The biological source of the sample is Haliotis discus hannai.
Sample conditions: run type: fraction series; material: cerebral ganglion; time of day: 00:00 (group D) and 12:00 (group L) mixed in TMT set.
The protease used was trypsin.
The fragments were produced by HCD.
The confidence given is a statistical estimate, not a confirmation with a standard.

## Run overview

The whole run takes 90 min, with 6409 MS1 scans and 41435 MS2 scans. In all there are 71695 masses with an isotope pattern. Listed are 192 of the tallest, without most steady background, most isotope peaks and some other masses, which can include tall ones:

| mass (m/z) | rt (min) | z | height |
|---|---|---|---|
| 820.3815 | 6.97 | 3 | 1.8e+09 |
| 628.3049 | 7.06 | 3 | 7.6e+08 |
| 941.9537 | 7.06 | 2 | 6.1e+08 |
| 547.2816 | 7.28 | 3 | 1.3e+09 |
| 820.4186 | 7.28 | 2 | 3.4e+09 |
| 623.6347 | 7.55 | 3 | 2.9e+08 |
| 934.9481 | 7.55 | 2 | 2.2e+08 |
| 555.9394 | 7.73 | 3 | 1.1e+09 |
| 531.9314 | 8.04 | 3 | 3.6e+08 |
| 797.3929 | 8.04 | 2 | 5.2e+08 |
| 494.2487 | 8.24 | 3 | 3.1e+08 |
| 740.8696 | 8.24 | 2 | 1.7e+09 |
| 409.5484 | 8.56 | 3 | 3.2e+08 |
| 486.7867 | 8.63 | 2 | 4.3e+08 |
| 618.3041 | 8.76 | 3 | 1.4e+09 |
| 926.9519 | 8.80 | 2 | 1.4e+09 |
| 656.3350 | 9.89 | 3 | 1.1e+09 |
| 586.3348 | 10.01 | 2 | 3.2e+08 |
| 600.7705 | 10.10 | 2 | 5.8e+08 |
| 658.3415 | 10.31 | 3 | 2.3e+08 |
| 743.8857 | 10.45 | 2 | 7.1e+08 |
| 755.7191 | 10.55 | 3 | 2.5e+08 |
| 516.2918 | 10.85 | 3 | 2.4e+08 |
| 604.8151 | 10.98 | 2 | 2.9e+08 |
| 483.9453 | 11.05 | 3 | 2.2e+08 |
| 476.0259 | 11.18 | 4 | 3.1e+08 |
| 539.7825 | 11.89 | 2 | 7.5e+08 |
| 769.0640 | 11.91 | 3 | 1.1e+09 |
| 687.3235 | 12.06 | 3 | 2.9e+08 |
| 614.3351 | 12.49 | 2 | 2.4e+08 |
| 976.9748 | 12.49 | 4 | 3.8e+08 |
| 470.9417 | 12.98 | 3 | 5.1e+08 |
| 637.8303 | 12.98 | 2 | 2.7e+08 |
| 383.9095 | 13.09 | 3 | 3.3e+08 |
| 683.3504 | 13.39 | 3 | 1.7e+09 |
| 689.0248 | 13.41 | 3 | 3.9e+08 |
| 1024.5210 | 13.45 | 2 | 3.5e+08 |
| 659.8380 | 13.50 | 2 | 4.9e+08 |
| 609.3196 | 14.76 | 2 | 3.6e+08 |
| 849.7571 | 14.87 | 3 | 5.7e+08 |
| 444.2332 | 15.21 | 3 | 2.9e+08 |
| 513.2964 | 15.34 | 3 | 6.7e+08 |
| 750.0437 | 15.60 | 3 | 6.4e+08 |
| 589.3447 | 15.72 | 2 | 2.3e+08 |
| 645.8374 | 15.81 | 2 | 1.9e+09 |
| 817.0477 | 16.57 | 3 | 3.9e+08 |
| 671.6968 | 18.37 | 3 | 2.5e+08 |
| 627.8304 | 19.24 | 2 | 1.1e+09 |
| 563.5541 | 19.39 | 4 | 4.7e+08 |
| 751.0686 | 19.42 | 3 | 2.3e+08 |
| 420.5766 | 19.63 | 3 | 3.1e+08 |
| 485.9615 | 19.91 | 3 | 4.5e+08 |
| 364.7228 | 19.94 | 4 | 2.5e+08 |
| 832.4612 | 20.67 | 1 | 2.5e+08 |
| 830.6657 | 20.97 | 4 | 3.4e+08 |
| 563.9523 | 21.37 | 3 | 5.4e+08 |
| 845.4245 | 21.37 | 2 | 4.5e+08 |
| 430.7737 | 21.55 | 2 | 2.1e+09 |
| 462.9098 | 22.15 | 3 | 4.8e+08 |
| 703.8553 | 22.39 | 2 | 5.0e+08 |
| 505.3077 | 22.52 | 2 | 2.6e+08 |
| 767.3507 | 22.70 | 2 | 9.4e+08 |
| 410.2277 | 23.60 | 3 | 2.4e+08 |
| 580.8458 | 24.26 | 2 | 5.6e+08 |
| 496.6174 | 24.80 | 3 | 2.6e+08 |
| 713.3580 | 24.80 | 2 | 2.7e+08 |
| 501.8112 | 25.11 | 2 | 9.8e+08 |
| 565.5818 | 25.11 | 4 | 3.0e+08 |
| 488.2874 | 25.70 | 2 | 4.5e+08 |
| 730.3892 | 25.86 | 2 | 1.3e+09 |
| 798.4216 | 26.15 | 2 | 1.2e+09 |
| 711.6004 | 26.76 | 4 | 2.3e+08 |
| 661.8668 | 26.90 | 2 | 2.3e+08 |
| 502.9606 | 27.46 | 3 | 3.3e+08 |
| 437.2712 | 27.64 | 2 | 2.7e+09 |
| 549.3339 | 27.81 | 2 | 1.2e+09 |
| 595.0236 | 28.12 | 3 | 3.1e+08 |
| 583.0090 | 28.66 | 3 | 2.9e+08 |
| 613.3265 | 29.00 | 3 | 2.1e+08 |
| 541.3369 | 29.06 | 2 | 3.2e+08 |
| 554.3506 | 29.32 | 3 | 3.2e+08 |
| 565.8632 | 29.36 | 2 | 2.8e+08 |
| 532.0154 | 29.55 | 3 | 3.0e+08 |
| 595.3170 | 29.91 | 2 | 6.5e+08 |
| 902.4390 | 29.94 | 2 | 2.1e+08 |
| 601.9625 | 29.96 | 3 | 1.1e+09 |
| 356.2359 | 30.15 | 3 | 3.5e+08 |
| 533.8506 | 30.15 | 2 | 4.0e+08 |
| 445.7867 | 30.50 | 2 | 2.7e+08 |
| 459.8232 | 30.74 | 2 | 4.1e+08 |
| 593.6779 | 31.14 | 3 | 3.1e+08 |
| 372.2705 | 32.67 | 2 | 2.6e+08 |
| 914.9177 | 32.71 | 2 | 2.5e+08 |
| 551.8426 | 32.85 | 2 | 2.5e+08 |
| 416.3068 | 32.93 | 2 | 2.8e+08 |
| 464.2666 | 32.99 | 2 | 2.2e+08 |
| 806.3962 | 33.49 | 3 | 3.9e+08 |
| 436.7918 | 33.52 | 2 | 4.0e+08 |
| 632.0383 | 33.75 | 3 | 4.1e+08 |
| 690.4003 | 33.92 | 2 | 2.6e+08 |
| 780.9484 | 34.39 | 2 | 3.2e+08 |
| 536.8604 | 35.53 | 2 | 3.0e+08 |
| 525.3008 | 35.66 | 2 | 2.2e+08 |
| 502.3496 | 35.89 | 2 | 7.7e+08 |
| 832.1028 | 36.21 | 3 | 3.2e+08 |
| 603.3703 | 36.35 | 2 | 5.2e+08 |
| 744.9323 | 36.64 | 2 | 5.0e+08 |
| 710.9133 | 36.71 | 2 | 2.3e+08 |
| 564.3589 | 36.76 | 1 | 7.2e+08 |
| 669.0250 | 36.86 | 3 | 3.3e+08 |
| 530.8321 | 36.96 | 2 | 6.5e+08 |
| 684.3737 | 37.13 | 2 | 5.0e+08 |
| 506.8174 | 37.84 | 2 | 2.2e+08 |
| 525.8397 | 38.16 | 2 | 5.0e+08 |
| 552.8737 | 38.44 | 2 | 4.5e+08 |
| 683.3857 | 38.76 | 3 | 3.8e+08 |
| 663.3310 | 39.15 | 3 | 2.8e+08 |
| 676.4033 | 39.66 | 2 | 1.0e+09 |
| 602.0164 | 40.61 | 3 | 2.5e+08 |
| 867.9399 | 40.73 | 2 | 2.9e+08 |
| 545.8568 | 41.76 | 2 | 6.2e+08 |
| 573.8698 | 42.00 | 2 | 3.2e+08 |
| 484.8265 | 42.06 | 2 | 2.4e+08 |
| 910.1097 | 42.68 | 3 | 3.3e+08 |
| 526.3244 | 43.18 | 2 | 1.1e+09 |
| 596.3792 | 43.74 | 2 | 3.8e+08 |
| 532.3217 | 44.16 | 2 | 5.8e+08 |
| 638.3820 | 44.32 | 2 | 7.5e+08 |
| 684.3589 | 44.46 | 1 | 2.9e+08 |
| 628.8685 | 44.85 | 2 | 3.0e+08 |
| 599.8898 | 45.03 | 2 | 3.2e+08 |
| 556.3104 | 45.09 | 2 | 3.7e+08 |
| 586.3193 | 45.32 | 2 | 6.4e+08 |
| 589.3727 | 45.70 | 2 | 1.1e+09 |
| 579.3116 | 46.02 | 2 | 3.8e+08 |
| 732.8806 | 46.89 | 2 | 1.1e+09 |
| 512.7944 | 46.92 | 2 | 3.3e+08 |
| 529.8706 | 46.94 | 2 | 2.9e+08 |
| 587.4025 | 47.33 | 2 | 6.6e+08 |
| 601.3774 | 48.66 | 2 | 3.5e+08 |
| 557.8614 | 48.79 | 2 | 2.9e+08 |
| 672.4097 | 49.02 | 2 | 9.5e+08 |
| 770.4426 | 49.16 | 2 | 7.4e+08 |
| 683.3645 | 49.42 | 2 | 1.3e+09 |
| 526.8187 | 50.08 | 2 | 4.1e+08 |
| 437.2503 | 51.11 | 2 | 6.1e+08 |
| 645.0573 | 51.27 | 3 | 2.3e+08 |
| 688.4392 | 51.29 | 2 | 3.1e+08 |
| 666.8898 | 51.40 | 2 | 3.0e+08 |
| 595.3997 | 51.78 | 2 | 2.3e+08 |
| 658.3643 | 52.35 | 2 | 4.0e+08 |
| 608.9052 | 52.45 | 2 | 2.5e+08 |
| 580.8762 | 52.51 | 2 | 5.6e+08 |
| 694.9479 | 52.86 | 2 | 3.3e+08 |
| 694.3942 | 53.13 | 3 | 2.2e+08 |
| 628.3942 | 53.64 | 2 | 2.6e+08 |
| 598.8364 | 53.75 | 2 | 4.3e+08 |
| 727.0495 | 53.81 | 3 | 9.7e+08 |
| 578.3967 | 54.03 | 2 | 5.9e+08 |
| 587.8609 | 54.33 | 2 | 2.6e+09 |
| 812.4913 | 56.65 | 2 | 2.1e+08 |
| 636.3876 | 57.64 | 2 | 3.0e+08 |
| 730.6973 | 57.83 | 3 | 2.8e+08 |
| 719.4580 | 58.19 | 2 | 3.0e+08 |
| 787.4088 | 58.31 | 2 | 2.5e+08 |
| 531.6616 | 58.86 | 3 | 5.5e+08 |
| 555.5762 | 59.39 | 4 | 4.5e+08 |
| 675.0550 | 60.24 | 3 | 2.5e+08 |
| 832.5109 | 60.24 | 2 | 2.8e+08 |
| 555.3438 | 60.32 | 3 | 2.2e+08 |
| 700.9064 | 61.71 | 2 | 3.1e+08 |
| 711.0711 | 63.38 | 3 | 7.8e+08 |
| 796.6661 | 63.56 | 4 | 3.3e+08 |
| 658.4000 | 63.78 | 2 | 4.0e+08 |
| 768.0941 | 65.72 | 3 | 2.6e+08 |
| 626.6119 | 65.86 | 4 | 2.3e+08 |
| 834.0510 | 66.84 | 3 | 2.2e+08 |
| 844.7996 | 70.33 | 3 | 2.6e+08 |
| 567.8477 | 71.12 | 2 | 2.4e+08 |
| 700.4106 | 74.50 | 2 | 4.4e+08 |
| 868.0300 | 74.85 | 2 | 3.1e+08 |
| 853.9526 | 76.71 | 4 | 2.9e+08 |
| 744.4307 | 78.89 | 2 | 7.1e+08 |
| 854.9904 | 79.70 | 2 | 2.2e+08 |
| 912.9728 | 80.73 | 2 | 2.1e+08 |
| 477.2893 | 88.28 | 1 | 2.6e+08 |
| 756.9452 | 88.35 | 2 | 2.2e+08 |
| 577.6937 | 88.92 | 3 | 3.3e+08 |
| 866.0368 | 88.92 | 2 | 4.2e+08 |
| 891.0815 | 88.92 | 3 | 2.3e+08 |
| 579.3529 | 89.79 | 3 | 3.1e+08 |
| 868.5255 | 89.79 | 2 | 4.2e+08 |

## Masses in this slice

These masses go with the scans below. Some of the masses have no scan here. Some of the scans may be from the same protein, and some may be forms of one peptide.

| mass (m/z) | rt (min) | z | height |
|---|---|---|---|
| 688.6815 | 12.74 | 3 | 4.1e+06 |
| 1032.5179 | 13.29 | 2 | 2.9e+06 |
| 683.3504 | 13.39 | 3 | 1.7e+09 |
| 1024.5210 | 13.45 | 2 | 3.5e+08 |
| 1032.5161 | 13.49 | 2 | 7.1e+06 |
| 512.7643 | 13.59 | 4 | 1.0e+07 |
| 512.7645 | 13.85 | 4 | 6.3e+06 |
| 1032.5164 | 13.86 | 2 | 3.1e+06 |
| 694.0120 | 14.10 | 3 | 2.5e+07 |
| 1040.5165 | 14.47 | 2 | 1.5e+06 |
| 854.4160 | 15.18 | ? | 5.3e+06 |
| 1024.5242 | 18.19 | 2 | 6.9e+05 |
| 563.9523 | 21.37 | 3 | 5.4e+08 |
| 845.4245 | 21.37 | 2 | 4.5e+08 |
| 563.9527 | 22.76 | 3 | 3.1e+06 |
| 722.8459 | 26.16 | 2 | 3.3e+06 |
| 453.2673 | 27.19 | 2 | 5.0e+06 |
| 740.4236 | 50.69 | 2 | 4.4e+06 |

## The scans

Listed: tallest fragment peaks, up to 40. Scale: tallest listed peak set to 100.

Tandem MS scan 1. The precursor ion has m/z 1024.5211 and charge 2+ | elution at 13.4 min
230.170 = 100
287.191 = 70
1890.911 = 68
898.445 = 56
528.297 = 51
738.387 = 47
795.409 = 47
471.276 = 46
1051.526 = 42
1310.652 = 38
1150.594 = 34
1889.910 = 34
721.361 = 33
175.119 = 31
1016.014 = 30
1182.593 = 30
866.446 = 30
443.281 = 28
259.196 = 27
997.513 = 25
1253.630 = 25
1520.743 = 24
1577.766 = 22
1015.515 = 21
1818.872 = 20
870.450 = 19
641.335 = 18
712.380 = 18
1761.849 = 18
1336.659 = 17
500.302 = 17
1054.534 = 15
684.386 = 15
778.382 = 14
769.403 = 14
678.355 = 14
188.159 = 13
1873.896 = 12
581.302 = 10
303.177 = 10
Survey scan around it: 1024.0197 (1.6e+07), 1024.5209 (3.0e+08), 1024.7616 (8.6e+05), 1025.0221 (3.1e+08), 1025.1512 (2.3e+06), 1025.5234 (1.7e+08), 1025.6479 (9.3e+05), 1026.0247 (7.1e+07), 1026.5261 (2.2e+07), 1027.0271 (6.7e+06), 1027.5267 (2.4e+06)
Fragment matches: {"175.119": "y1", "230.170": "tag ion", "259.196": "a1", "287.191": "b1", "303.177": "y3", "443.281": "a3", "471.276": "b3", "500.302": "a4", "528.297": "b4", "641.335": "y7", "684.386": "a6", "712.380": "b6", "721.361": "y8-NH3", "738.387": "y8", "769.403": "b7", "778.382": "y9-NH3", "795.409": "y9", "866.446": "y10", "870.450": "a8", "898.445": "b8", "997.513": "b9", "1015.515": "parent-H2O²⁺", "1016.014": "parent-NH3²⁺", "1051.526": "y12", "1054.534": "b10", "1150.594": "y13", "1182.593": "b11", "1253.630": "b12", "1310.652": "b13", "1336.659": "y15", "1520.743": "y17", "1577.766": "y18", "1761.849": "y20"}
Call: (+229.16)-GPSGPSGEVGQAGPPGP(+15.99)AGAR
Estimated confidence: 55%
Also possible: something unlisted - 45%
From: Type I collagen (A0A3G1ZIU1, Haliotis discus), if the peptide is right

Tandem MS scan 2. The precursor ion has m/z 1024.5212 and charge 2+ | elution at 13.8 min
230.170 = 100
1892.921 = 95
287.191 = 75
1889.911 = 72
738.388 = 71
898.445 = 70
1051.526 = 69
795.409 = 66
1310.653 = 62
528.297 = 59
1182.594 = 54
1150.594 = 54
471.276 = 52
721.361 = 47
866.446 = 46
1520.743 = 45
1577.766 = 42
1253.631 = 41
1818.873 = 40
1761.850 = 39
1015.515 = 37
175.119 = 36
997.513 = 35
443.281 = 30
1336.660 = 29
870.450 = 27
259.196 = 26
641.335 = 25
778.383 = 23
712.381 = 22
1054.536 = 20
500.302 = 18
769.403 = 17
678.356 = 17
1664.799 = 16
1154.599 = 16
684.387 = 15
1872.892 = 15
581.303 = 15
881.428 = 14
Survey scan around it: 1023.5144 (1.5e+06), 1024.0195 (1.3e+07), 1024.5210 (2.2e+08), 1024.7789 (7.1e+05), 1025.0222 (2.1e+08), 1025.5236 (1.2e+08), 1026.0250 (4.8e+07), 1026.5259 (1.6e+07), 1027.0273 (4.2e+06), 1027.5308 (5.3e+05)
Fragment matches: {"175.119": "y1", "230.170": "tag ion", "259.196": "a1", "287.191": "b1", "443.281": "a3", "471.276": "b3", "500.302": "a4", "528.297": "b4", "641.335": "y7", "684.387": "a6", "712.381": "b6", "721.361": "y8-NH3", "738.388": "y8", "769.403": "b7", "778.383": "y9-NH3", "795.409": "y9", "866.446": "y10", "870.450": "a8", "881.428": "y20²⁺", "898.445": "b8", "997.513": "b9", "1015.515": "parent-H2O²⁺", "1051.526": "y12", "1054.536": "b10", "1150.594": "y13", "1154.599": "a11", "1182.594": "b11", "1253.631": "b12", "1310.653": "b13", "1336.660": "y15", "1520.743": "y17", "1577.766": "y18", "1664.799": "y19", "1761.850": "y20"}
Call: (+229.16)-GPSGPSGEVGQAGPPGP(+15.99)AGAR
Estimated confidence: 40%
Also possible: something unlisted - 60%
From: Type I collagen (A0A3G1ZIU1, Haliotis discus), if the peptide is right

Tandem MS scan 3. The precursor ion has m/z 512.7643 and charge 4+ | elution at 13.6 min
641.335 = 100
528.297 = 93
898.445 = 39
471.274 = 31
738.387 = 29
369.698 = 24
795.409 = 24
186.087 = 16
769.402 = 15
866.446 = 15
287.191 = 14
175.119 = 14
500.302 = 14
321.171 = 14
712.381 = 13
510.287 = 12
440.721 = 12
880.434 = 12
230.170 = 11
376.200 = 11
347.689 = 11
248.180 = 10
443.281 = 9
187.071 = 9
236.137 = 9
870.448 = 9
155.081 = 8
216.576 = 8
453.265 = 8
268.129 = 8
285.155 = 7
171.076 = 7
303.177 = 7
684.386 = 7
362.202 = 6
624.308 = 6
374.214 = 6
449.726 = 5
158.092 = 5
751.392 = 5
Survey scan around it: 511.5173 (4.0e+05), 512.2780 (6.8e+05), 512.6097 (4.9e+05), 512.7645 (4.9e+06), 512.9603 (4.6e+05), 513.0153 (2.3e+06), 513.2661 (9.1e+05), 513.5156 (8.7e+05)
Fragment matches: {"155.081": "internal-GP", "158.092": "y1-NH3", "171.076": "internal-GP(+15.99)", "175.119": "y1", "186.087": "internal-GQ", "187.071": "internal-GE", "230.170": "tag ion", "268.129": "internal-PGP(+15.99)", "285.155": "internal-VGQ", "287.191": "b1", "303.177": "y3", "321.171": "y7²⁺", "369.698": "y8²⁺", "374.214": "y4", "443.281": "a3", "453.265": "b3-H2O", "471.274": "b3", "500.302": "a4", "510.287": "b4-H2O", "528.297": "b4", "624.308": "y7-NH3", "641.335": "y7", "684.386": "a6", "712.381": "b6", "738.387": "y8", "751.392": "b7-H2O", "769.402": "b7", "795.409": "y9", "866.446": "y10", "870.448": "a8", "880.434": "b8-H2O", "898.445": "b8"}
Call: (+229.16)-GPSGPSGEVGQAGPPGP(+15.99)AGAR
Estimated confidence: 55%
Also possible: something unlisted - 45%
From: Type I collagen (A0A3G1ZIU1, Haliotis discus), if the peptide is right

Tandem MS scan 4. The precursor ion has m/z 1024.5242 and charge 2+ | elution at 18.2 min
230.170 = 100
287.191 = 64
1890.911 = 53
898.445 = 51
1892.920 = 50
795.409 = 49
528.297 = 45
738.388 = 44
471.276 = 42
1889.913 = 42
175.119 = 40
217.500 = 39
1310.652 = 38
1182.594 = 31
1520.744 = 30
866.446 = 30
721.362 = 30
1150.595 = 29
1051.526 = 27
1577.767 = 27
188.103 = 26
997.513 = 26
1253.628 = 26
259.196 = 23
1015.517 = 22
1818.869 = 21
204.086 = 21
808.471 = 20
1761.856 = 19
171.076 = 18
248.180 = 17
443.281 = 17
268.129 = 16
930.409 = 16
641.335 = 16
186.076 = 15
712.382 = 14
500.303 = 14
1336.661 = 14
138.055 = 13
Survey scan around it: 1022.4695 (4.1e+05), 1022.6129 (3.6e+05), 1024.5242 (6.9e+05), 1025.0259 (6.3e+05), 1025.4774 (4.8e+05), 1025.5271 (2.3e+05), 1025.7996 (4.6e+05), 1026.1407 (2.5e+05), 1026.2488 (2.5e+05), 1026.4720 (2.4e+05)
Fragment matches: {"171.076": "internal-GP(+15.99)", "175.119": "y1", "230.170": "tag ion", "259.196": "a1", "268.129": "internal-PGP(+15.99)", "287.191": "b1", "443.281": "a3", "471.276": "b3", "500.303": "a4", "528.297": "b4", "641.335": "y7", "712.382": "b6", "721.362": "y8-NH3", "738.388": "y8", "795.409": "y9", "866.446": "y10", "898.445": "b8", "997.513": "b9", "1015.517": "parent-H2O²⁺", "1051.526": "y12", "1150.595": "y13", "1182.594": "b11", "1253.628": "b12", "1310.652": "b13", "1336.661": "y15", "1520.744": "y17", "1577.767": "y18", "1761.856": "y20"}
Call: (+229.16)-GPSGPSGEVGQAGPPGP(+15.99)AGAR
Estimated confidence: 70%
Also possible: something unlisted - 30%
From: Type I collagen (A0A3G1ZIU1, Haliotis discus), if the peptide is right

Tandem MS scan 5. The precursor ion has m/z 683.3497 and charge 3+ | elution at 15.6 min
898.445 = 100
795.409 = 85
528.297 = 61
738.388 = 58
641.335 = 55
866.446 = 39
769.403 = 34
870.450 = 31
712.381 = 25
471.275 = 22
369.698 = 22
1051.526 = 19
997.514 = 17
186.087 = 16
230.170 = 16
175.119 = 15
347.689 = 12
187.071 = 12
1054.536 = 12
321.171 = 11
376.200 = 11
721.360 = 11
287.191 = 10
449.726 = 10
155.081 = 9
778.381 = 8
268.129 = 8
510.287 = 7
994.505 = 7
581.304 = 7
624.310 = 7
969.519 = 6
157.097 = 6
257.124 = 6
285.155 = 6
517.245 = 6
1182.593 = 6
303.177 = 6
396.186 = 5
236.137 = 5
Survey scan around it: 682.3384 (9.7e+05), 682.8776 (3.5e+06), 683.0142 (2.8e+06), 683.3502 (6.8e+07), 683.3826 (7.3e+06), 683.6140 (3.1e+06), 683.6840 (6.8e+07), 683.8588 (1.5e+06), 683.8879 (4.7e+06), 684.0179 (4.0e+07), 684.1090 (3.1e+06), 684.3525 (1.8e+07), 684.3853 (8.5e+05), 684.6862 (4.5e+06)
Fragment matches: {"155.081": "internal-GP", "157.097": "internal-VG", "175.119": "y1", "186.087": "internal-GQ", "187.071": "internal-GE", "230.170": "tag ion", "257.124": "internal-GQA", "268.129": "internal-PGP(+15.99)", "285.155": "internal-VGQ", "287.191": "b1", "303.177": "y3", "321.171": "y7²⁺", "369.698": "y8²⁺", "396.186": "internal-PGP(+15.99)AG", "471.275": "b3", "510.287": "b4-H2O", "528.297": "b4", "624.310": "y7-NH3", "641.335": "y7", "712.381": "b6", "721.360": "y8-NH3", "738.388": "y8", "769.403": "b7", "778.381": "y9-NH3", "795.409": "y9", "866.446": "y10", "870.450": "a8", "898.445": "b8", "969.519": "a9", "994.505": "y11", "997.514": "b9", "1051.526": "y12", "1054.536": "b10", "1182.593": "b11"}
Call: (+229.16)-GPSGPSGEVGQAGPPGP(+15.99)AGAR
Estimated confidence: 50%
Also possible: something unlisted - 50%
From: Type I collagen (A0A3G1ZIU1, Haliotis discus), if the peptide is right

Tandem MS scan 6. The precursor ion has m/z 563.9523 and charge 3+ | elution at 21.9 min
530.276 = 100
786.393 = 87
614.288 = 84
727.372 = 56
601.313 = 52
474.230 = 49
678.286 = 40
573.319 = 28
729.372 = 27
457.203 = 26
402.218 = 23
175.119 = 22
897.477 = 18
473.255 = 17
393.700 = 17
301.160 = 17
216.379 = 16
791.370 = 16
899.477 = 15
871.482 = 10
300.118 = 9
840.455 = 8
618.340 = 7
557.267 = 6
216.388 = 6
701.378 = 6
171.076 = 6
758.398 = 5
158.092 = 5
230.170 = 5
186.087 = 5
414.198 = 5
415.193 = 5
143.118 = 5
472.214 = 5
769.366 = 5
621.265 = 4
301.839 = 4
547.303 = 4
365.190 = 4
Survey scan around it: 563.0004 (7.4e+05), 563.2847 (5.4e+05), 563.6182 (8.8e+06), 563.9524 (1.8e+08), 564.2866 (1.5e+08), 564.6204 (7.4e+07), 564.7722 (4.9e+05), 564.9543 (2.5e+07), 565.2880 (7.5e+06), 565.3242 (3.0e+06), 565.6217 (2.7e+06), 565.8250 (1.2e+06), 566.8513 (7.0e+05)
Fragment matches: {"158.092": "y1-NH3", "171.076": "internal-P(+15.99)G", "175.119": "y1", "186.087": "internal-QG", "230.170": "tag ion", "300.118": "internal-P(+15.99)GE", "402.218": "b2", "457.203": "y4-NH3", "473.255": "b3", "474.230": "y4", "530.276": "b4", "557.267": "y5-CH4SO", "573.319": "a5", "601.313": "b5", "614.288": "y6-CH4SO", "621.265": "y5", "678.286": "y6", "701.378": "a6", "727.372": "y7-CH4SO", "729.372": "b6", "758.398": "a7", "769.366": "b7-NH3", "786.393": "b7", "791.370": "y7", "840.455": "y8-CH4SO", "871.482": "a8", "897.477": "y9-CH4SO", "899.477": "b8"}
Call: (+229.16)-GDAGAQGLIGM(+15.99)P(+15.99)GER
Estimated confidence: 70%
Also possible: something unlisted - 30%
From: Type I collagen (A0A3G1ZIU1, Haliotis discus), if the peptide is right

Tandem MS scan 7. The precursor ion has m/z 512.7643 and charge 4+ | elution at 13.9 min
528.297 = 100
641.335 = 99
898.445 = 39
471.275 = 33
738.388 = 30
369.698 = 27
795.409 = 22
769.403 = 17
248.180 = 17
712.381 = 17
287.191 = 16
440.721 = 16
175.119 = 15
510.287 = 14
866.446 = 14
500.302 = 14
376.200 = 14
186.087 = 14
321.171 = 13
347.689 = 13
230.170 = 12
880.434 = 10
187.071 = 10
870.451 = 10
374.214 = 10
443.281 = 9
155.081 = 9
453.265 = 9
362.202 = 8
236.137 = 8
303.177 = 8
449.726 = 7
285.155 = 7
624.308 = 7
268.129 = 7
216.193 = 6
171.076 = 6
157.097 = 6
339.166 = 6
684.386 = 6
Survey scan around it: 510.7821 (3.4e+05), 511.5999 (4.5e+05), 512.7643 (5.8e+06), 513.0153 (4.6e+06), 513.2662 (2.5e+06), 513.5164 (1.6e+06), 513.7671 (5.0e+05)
Fragment matches: {"155.081": "internal-GP", "157.097": "internal-VG", "171.076": "internal-GP(+15.99)", "175.119": "y1", "186.087": "internal-GQ", "187.071": "internal-GE", "230.170": "tag ion", "268.129": "internal-PGP(+15.99)", "285.155": "internal-VGQ", "287.191": "b1", "303.177": "y3", "321.171": "y7²⁺", "339.166": "internal-PSGP", "369.698": "y8²⁺", "374.214": "y4", "443.281": "a3", "453.265": "b3-H2O", "471.275": "b3", "500.302": "a4", "510.287": "b4-H2O", "528.297": "b4", "624.308": "y7-NH3", "641.335": "y7", "684.386": "a6", "712.381": "b6", "738.388": "y8", "769.403": "b7", "795.409": "y9", "866.446": "y10", "870.451": "a8", "880.434": "b8-H2O", "898.445": "b8"}
Call: (+229.16)-GPSGPSGEVGQAGPPGP(+15.99)AGAR
Estimated confidence: 35%
Also possible: (+229.16)-GPSGPSGEVGQAGPP(+15.99)GPAGAR - 5%; something unlisted - 60%
Positional isomers that this scan does not fully resolve.
From: Type I collagen (A0A3G1ZIU1, Haliotis discus), if the peptide is right

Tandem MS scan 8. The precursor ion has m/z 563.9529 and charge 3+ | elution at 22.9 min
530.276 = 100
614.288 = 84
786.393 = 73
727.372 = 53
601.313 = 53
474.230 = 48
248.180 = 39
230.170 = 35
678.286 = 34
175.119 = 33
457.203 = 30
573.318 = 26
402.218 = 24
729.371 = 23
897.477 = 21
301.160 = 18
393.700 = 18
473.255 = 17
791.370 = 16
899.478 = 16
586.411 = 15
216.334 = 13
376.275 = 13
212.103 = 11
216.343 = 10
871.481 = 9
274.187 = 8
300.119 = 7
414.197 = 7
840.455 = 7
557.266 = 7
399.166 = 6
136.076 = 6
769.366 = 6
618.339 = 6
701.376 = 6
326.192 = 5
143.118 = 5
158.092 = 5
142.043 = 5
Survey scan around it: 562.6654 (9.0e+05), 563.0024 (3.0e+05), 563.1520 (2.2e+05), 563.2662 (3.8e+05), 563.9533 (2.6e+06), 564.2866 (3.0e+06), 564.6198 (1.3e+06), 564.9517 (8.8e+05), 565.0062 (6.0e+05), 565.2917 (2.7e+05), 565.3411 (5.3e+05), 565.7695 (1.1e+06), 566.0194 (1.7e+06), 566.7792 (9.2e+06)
Fragment matches: {"158.092": "y1-NH3", "175.119": "y1", "230.170": "tag ion", "300.119": "internal-P(+15.99)GE", "402.218": "b2", "457.203": "y4-NH3", "473.255": "b3", "474.230": "y4", "530.276": "b4", "557.266": "y5-CH4SO", "573.318": "a5", "601.313": "b5", "614.288": "y6-CH4SO", "678.286": "y6", "701.376": "a6", "727.372": "y7-CH4SO", "729.371": "b6", "769.366": "b7-NH3", "786.393": "b7", "791.370": "y7", "840.455": "y8-CH4SO", "871.481": "a8", "897.477": "y9-CH4SO", "899.478": "b8"}
Call: (+229.16)-GDAGAQGLIGM(+15.99)P(+15.99)GER
Estimated confidence: 70%
Also possible: something unlisted - 30%
From: Type I collagen (A0A3G1ZIU1, Haliotis discus), if the peptide is right

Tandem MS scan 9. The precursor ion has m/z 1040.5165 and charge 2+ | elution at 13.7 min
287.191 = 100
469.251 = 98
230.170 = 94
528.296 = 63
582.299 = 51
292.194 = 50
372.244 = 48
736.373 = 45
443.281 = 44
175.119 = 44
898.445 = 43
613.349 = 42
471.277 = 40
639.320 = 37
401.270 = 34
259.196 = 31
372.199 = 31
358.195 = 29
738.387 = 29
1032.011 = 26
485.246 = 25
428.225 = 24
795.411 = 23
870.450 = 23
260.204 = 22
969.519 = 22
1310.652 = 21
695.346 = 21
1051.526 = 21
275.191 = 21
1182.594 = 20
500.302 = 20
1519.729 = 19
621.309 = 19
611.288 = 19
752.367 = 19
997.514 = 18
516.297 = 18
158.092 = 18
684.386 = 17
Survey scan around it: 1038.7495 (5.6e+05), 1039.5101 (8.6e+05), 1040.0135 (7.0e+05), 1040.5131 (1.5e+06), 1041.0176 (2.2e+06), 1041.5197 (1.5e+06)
Fragment matches: {"158.092": "y1-NH3", "175.119": "y1", "230.170": "tag ion", "259.196": "a1", "287.191": "b1", "443.281": "a3", "471.277": "b3", "500.302": "a4", "528.296": "b4", "870.450": "a8", "898.445": "b8", "969.519": "a9", "997.514": "b9", "1032.011": "parent-NH3²⁺", "1182.594": "b11", "1310.652": "b13", "1519.729": "b15-NH3"}
Call: (+229.16)-GPSGPSGEVGQAGP(+15.99)P(+15.99)GP(+15.99)AGAR
Estimated confidence: 35%
Also possible: something unlisted - 65%
From: Type I collagen (A0A3G1ZIU1, Haliotis discus), if the peptide is right

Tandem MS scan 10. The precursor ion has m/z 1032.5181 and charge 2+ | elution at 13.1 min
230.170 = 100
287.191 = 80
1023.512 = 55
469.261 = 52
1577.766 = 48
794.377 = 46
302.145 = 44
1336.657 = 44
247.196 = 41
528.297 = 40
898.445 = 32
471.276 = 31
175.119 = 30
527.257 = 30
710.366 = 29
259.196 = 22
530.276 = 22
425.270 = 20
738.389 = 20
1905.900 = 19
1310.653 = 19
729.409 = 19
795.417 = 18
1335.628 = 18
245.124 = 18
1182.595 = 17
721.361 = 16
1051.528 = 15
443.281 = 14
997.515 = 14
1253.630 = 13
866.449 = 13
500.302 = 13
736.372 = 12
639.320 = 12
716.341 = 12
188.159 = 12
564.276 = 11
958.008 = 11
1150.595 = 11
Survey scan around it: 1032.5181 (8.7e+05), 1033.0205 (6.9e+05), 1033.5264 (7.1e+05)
Fragment matches: {"175.119": "y1", "230.170": "tag ion", "259.196": "a1", "287.191": "b1", "443.281": "a3", "471.276": "b3", "500.302": "a4", "527.257": "y6-NH3", "528.297": "b4", "639.320": "y14-H2O²⁺", "794.377": "y9-NH3", "898.445": "b8", "997.515": "b9", "1023.512": "parent-H2O²⁺", "1182.595": "b11", "1253.630": "b12", "1310.653": "b13", "1335.628": "y15-NH3", "1577.766": "b16"}
Call: (+229.16)-GPSGPSGEVGQAGPP(+15.99)GP(+15.99)AGAR
Estimated confidence: 60%
Also possible: something unlisted - 40%
From: Type I collagen (A0A3G1ZIU1, Haliotis discus), if the peptide is right

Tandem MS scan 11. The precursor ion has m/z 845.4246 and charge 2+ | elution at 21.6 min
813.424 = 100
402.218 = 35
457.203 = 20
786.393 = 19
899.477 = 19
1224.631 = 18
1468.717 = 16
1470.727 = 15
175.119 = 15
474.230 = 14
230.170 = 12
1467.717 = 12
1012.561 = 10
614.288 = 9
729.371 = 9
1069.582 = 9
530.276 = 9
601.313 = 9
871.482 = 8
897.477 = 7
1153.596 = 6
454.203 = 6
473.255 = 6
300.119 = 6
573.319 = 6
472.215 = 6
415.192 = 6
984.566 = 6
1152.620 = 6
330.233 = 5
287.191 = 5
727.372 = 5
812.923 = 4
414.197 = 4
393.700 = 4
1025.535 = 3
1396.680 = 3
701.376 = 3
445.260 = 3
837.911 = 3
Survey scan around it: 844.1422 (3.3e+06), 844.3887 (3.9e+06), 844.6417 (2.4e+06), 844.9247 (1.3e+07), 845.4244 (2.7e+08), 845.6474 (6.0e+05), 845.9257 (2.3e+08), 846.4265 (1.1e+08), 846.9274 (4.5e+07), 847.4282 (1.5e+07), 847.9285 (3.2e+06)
Fragment matches: {"175.119": "y1", "230.170": "tag ion", "287.191": "b1", "300.119": "internal-P(+15.99)GE", "402.218": "b2", "445.260": "a3", "457.203": "y4-NH3", "473.255": "b3", "474.230": "y4", "530.276": "b4", "573.319": "a5", "601.313": "b5", "614.288": "y6-CH4SO", "701.376": "a6", "727.372": "y7-CH4SO", "729.371": "b6", "786.393": "b7", "813.424": "parent-CH4SO²⁺", "871.482": "a8", "897.477": "y9-CH4SO", "899.477": "b8", "984.566": "a9", "1012.561": "b9", "1025.535": "y10-CH4SO", "1069.582": "b10", "1152.620": "b11-CH4SO", "1153.596": "y12-CH4SO", "1224.631": "y13-CH4SO"}
Call: (+229.16)-GDAGAQGLIGM(+15.99)P(+15.99)GER
Estimated confidence: 70%
Also possible: something unlisted - 30%
From: Type I collagen (A0A3G1ZIU1, Haliotis discus), if the peptide is right

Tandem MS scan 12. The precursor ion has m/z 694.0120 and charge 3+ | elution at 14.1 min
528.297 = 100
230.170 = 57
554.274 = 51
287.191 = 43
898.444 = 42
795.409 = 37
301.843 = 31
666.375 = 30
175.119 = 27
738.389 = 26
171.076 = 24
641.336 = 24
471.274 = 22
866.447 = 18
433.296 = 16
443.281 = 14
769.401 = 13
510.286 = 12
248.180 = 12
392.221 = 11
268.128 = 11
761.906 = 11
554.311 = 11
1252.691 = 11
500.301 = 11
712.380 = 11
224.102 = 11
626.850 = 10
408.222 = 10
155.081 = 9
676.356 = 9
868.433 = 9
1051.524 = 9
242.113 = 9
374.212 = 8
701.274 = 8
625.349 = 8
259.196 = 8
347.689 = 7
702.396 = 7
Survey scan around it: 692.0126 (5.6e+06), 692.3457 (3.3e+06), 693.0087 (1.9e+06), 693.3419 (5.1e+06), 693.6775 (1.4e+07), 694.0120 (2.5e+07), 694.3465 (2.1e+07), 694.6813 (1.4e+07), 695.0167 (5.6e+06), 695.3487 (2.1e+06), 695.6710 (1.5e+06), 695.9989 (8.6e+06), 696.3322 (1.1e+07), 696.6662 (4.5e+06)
Fragment matches: {"175.119": "y1", "224.102": "internal-PSG-H2O", "230.170": "tag ion", "242.113": "internal-PSG", "259.196": "a1", "287.191": "b1", "374.212": "y4", "443.281": "a3", "471.274": "b3", "500.301": "a4", "510.286": "b4-H2O", "528.297": "b4", "625.349": "b5", "712.380": "b6", "769.401": "b7", "898.444": "b8"}
Call: (+229.16)-GPSGPSGEVGQAGP(+15.99)P(+15.99)GP(+15.99)AGAR
Estimated confidence: 20%
Also possible: (+229.16)-GP(+15.99)SGP(+15.99)SGEVGQAGPP(+15.99)GPAGAR - 10%; something unlisted - 70%
Positional isomers that this scan does not fully resolve.
From: Type I collagen (A0A3G1ZIU1, Haliotis discus), if the peptide is right

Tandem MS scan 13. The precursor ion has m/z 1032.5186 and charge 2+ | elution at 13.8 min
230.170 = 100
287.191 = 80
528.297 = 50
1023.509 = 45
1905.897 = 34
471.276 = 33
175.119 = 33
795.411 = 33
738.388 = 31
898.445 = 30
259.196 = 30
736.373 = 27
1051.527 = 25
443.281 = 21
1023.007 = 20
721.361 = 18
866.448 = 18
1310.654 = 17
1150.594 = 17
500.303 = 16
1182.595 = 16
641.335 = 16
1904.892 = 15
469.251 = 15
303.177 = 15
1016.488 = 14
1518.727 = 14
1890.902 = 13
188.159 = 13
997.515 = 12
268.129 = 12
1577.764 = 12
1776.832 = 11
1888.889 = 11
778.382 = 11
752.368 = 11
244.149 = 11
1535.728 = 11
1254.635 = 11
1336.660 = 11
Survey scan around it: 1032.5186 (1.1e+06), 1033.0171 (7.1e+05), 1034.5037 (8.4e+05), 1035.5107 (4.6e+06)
Fragment matches: {"175.119": "y1", "230.170": "tag ion", "259.196": "a1", "268.129": "internal-PGP(+15.99)", "287.191": "b1", "303.177": "y3", "443.281": "a3", "471.276": "b3", "500.303": "a4", "528.297": "b4", "721.361": "y8-NH3", "738.388": "y8", "778.382": "y9-NH3", "795.411": "y9", "866.448": "y10", "1023.509": "parent-H2O²⁺", "1051.527": "y12", "1150.594": "y13", "1336.660": "y15", "1518.727": "y17-H2O", "1577.764": "b16"}
Call: (+229.16)-GPSGP(+15.99)SGEVGQAGPPGP(+15.99)AGAR
Estimated confidence: 70%
Also possible: something unlisted - 30%
From: Type I collagen (A0A3G1ZIU1, Haliotis discus), if the peptide is right

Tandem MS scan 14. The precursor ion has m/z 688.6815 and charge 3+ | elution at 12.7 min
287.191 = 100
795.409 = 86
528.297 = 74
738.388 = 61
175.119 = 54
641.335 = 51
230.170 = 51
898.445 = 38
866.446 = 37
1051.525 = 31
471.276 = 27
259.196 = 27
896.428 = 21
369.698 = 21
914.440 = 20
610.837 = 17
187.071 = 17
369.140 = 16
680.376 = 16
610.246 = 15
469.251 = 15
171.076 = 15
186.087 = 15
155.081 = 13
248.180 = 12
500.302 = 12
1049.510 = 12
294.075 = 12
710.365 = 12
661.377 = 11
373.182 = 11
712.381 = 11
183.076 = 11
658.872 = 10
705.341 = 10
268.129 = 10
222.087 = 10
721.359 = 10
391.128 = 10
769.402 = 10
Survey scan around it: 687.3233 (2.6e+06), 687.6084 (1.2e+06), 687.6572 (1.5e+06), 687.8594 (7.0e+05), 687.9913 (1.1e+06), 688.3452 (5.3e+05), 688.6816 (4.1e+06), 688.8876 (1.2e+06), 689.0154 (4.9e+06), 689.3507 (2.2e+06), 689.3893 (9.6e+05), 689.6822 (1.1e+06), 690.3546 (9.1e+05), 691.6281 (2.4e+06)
Fragment matches: {"155.081": "internal-GP", "171.076": "internal-GP(+15.99)", "175.119": "y1", "186.087": "internal-GQ", "187.071": "internal-GE", "230.170": "tag ion", "259.196": "a1", "268.129": "internal-PGP(+15.99)", "287.191": "b1", "369.698": "y8²⁺", "471.276": "b3", "500.302": "a4", "528.297": "b4", "710.365": "b6-H2O", "721.359": "y8-NH3", "738.388": "y8", "795.409": "y9", "866.446": "y10", "896.428": "b8-H2O", "914.440": "b8", "1051.525": "y12"}
Call: (+229.16)-GPSGP(+15.99)SGEVGQAGPPGP(+15.99)AGAR
Estimated confidence: 65%
Also possible: something unlisted - 35%
From: Type I collagen (A0A3G1ZIU1, Haliotis discus), if the peptide is right

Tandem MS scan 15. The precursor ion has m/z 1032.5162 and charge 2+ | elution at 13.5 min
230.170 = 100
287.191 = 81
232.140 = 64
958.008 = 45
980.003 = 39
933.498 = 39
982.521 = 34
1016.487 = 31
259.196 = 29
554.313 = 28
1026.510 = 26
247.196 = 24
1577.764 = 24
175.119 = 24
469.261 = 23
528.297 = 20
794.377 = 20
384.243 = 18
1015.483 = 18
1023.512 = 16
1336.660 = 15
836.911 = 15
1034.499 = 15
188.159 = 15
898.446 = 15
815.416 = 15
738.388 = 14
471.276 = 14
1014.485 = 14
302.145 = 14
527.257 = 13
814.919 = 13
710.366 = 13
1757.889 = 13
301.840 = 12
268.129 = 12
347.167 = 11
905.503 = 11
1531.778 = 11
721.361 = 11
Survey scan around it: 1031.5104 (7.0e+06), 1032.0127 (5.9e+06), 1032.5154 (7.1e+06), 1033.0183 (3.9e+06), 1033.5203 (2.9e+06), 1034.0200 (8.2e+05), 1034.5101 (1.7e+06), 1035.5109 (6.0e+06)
Fragment matches: {"175.119": "y1", "230.170": "tag ion", "259.196": "a1", "268.129": "internal-PGP(+15.99)", "287.191": "b1", "384.243": "b2", "471.276": "b3", "527.257": "y6-NH3", "528.297": "b4", "710.366": "b6-H2O", "721.361": "y8-NH3", "738.388": "y8", "1023.512": "parent-H2O²⁺", "1034.499": "y12-NH3", "1336.660": "y15", "1577.764": "b16"}
Call: (+229.16)-GPSGP(+15.99)SGEVGQAGPPGP(+15.99)AGAR
Estimated confidence: 35%
Also possible: something unlisted - 65%
From: Type I collagen (A0A3G1ZIU1, Haliotis discus), if the peptide is right

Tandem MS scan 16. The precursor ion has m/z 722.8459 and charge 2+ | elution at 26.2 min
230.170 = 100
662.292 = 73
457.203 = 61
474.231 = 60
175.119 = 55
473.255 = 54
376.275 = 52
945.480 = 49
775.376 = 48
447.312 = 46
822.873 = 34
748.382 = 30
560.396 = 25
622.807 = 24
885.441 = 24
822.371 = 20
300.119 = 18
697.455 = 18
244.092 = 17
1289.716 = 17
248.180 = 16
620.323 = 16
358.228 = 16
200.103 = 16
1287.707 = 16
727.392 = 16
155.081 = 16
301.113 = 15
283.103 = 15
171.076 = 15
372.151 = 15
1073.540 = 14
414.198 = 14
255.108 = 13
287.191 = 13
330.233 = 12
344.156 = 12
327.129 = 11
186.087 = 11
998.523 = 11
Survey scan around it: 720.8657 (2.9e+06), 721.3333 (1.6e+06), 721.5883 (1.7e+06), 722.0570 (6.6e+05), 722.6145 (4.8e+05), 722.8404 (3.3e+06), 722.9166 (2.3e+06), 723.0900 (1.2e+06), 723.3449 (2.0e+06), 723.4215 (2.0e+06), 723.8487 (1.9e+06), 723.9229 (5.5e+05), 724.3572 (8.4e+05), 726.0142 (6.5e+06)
Fragment matches: {"175.119": "y1", "200.103": "internal-AGA", "244.092": "b3", "283.103": "b4-H2O", "300.119": "internal-P(+15.99)GE", "301.113": "b4", "344.156": "y3-NH3", "372.151": "b5", "457.203": "y4-NH3", "474.231": "y4", "662.292": "y6", "775.376": "y7", "945.480": "y9", "1073.540": "y10"}
Call: GDAGAQGLIGMP(+15.99)GER
Estimated confidence: 99%
From: Type I collagen (A0A3G1ZIU1, Haliotis discus)

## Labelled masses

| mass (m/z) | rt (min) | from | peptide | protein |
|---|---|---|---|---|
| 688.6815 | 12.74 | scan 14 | (+229.16)-GPSGP(+15.99)SGEVGQAGPPGP(+15.99)AGAR (uncertain) | Type I collagen (A0A3G1ZIU1), if the peptide is right |
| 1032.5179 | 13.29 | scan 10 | (+229.16)-GPSGPSGEVGQAGPP(+15.99)GP(+15.99)AGAR (uncertain) | Type I collagen (A0A3G1ZIU1), if the peptide is right |
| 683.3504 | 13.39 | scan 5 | (+229.16)-GPSGPSGEVGQAGPPGP(+15.99)AGAR (only a guess) | Type I collagen (A0A3G1ZIU1), if the peptide is right |
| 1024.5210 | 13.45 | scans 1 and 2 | (+229.16)-GPSGPSGEVGQAGPPGP(+15.99)AGAR (uncertain) | Type I collagen (A0A3G1ZIU1), if the peptide is right |
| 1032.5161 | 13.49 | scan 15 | (+229.16)-GPSGP(+15.99)SGEVGQAGPPGP(+15.99)AGAR (only a guess) | Type I collagen (A0A3G1ZIU1), if the peptide is right |
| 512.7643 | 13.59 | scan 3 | (+229.16)-GPSGPSGEVGQAGPPGP(+15.99)AGAR (uncertain) | Type I collagen (A0A3G1ZIU1), if the peptide is right |
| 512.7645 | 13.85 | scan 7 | (+229.16)-GPSGPSGEVGQAGPPGP(+15.99)AGAR (only a guess) | Type I collagen (A0A3G1ZIU1), if the peptide is right |
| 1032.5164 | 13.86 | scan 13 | (+229.16)-GPSGP(+15.99)SGEVGQAGPPGP(+15.99)AGAR (uncertain) | Type I collagen (A0A3G1ZIU1), if the peptide is right |
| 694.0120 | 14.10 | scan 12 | (+229.16)-GPSGPSGEVGQAGP(+15.99)P(+15.99)GP(+15.99)AGAR (only a guess) | Type I collagen (A0A3G1ZIU1), if the peptide is right |
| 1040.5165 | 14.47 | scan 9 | (+229.16)-GPSGPSGEVGQAGP(+15.99)P(+15.99)GP(+15.99)AGAR (only a guess) | Type I collagen (A0A3G1ZIU1), if the peptide is right |
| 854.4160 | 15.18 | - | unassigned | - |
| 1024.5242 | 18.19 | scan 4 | (+229.16)-GPSGPSGEVGQAGPPGP(+15.99)AGAR (uncertain) | Type I collagen (A0A3G1ZIU1), if the peptide is right |
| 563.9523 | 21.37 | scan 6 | (+229.16)-GDAGAQGLIGM(+15.99)P(+15.99)GER (uncertain) | Type I collagen (A0A3G1ZIU1), if the peptide is right |
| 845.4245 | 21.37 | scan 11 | (+229.16)-GDAGAQGLIGM(+15.99)P(+15.99)GER (uncertain) | Type I collagen (A0A3G1ZIU1), if the peptide is right |
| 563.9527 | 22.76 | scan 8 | (+229.16)-GDAGAQGLIGM(+15.99)P(+15.99)GER (uncertain) | Type I collagen (A0A3G1ZIU1), if the peptide is right |
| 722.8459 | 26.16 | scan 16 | GDAGAQGLIGMP(+15.99)GER | Type I collagen (A0A3G1ZIU1) |
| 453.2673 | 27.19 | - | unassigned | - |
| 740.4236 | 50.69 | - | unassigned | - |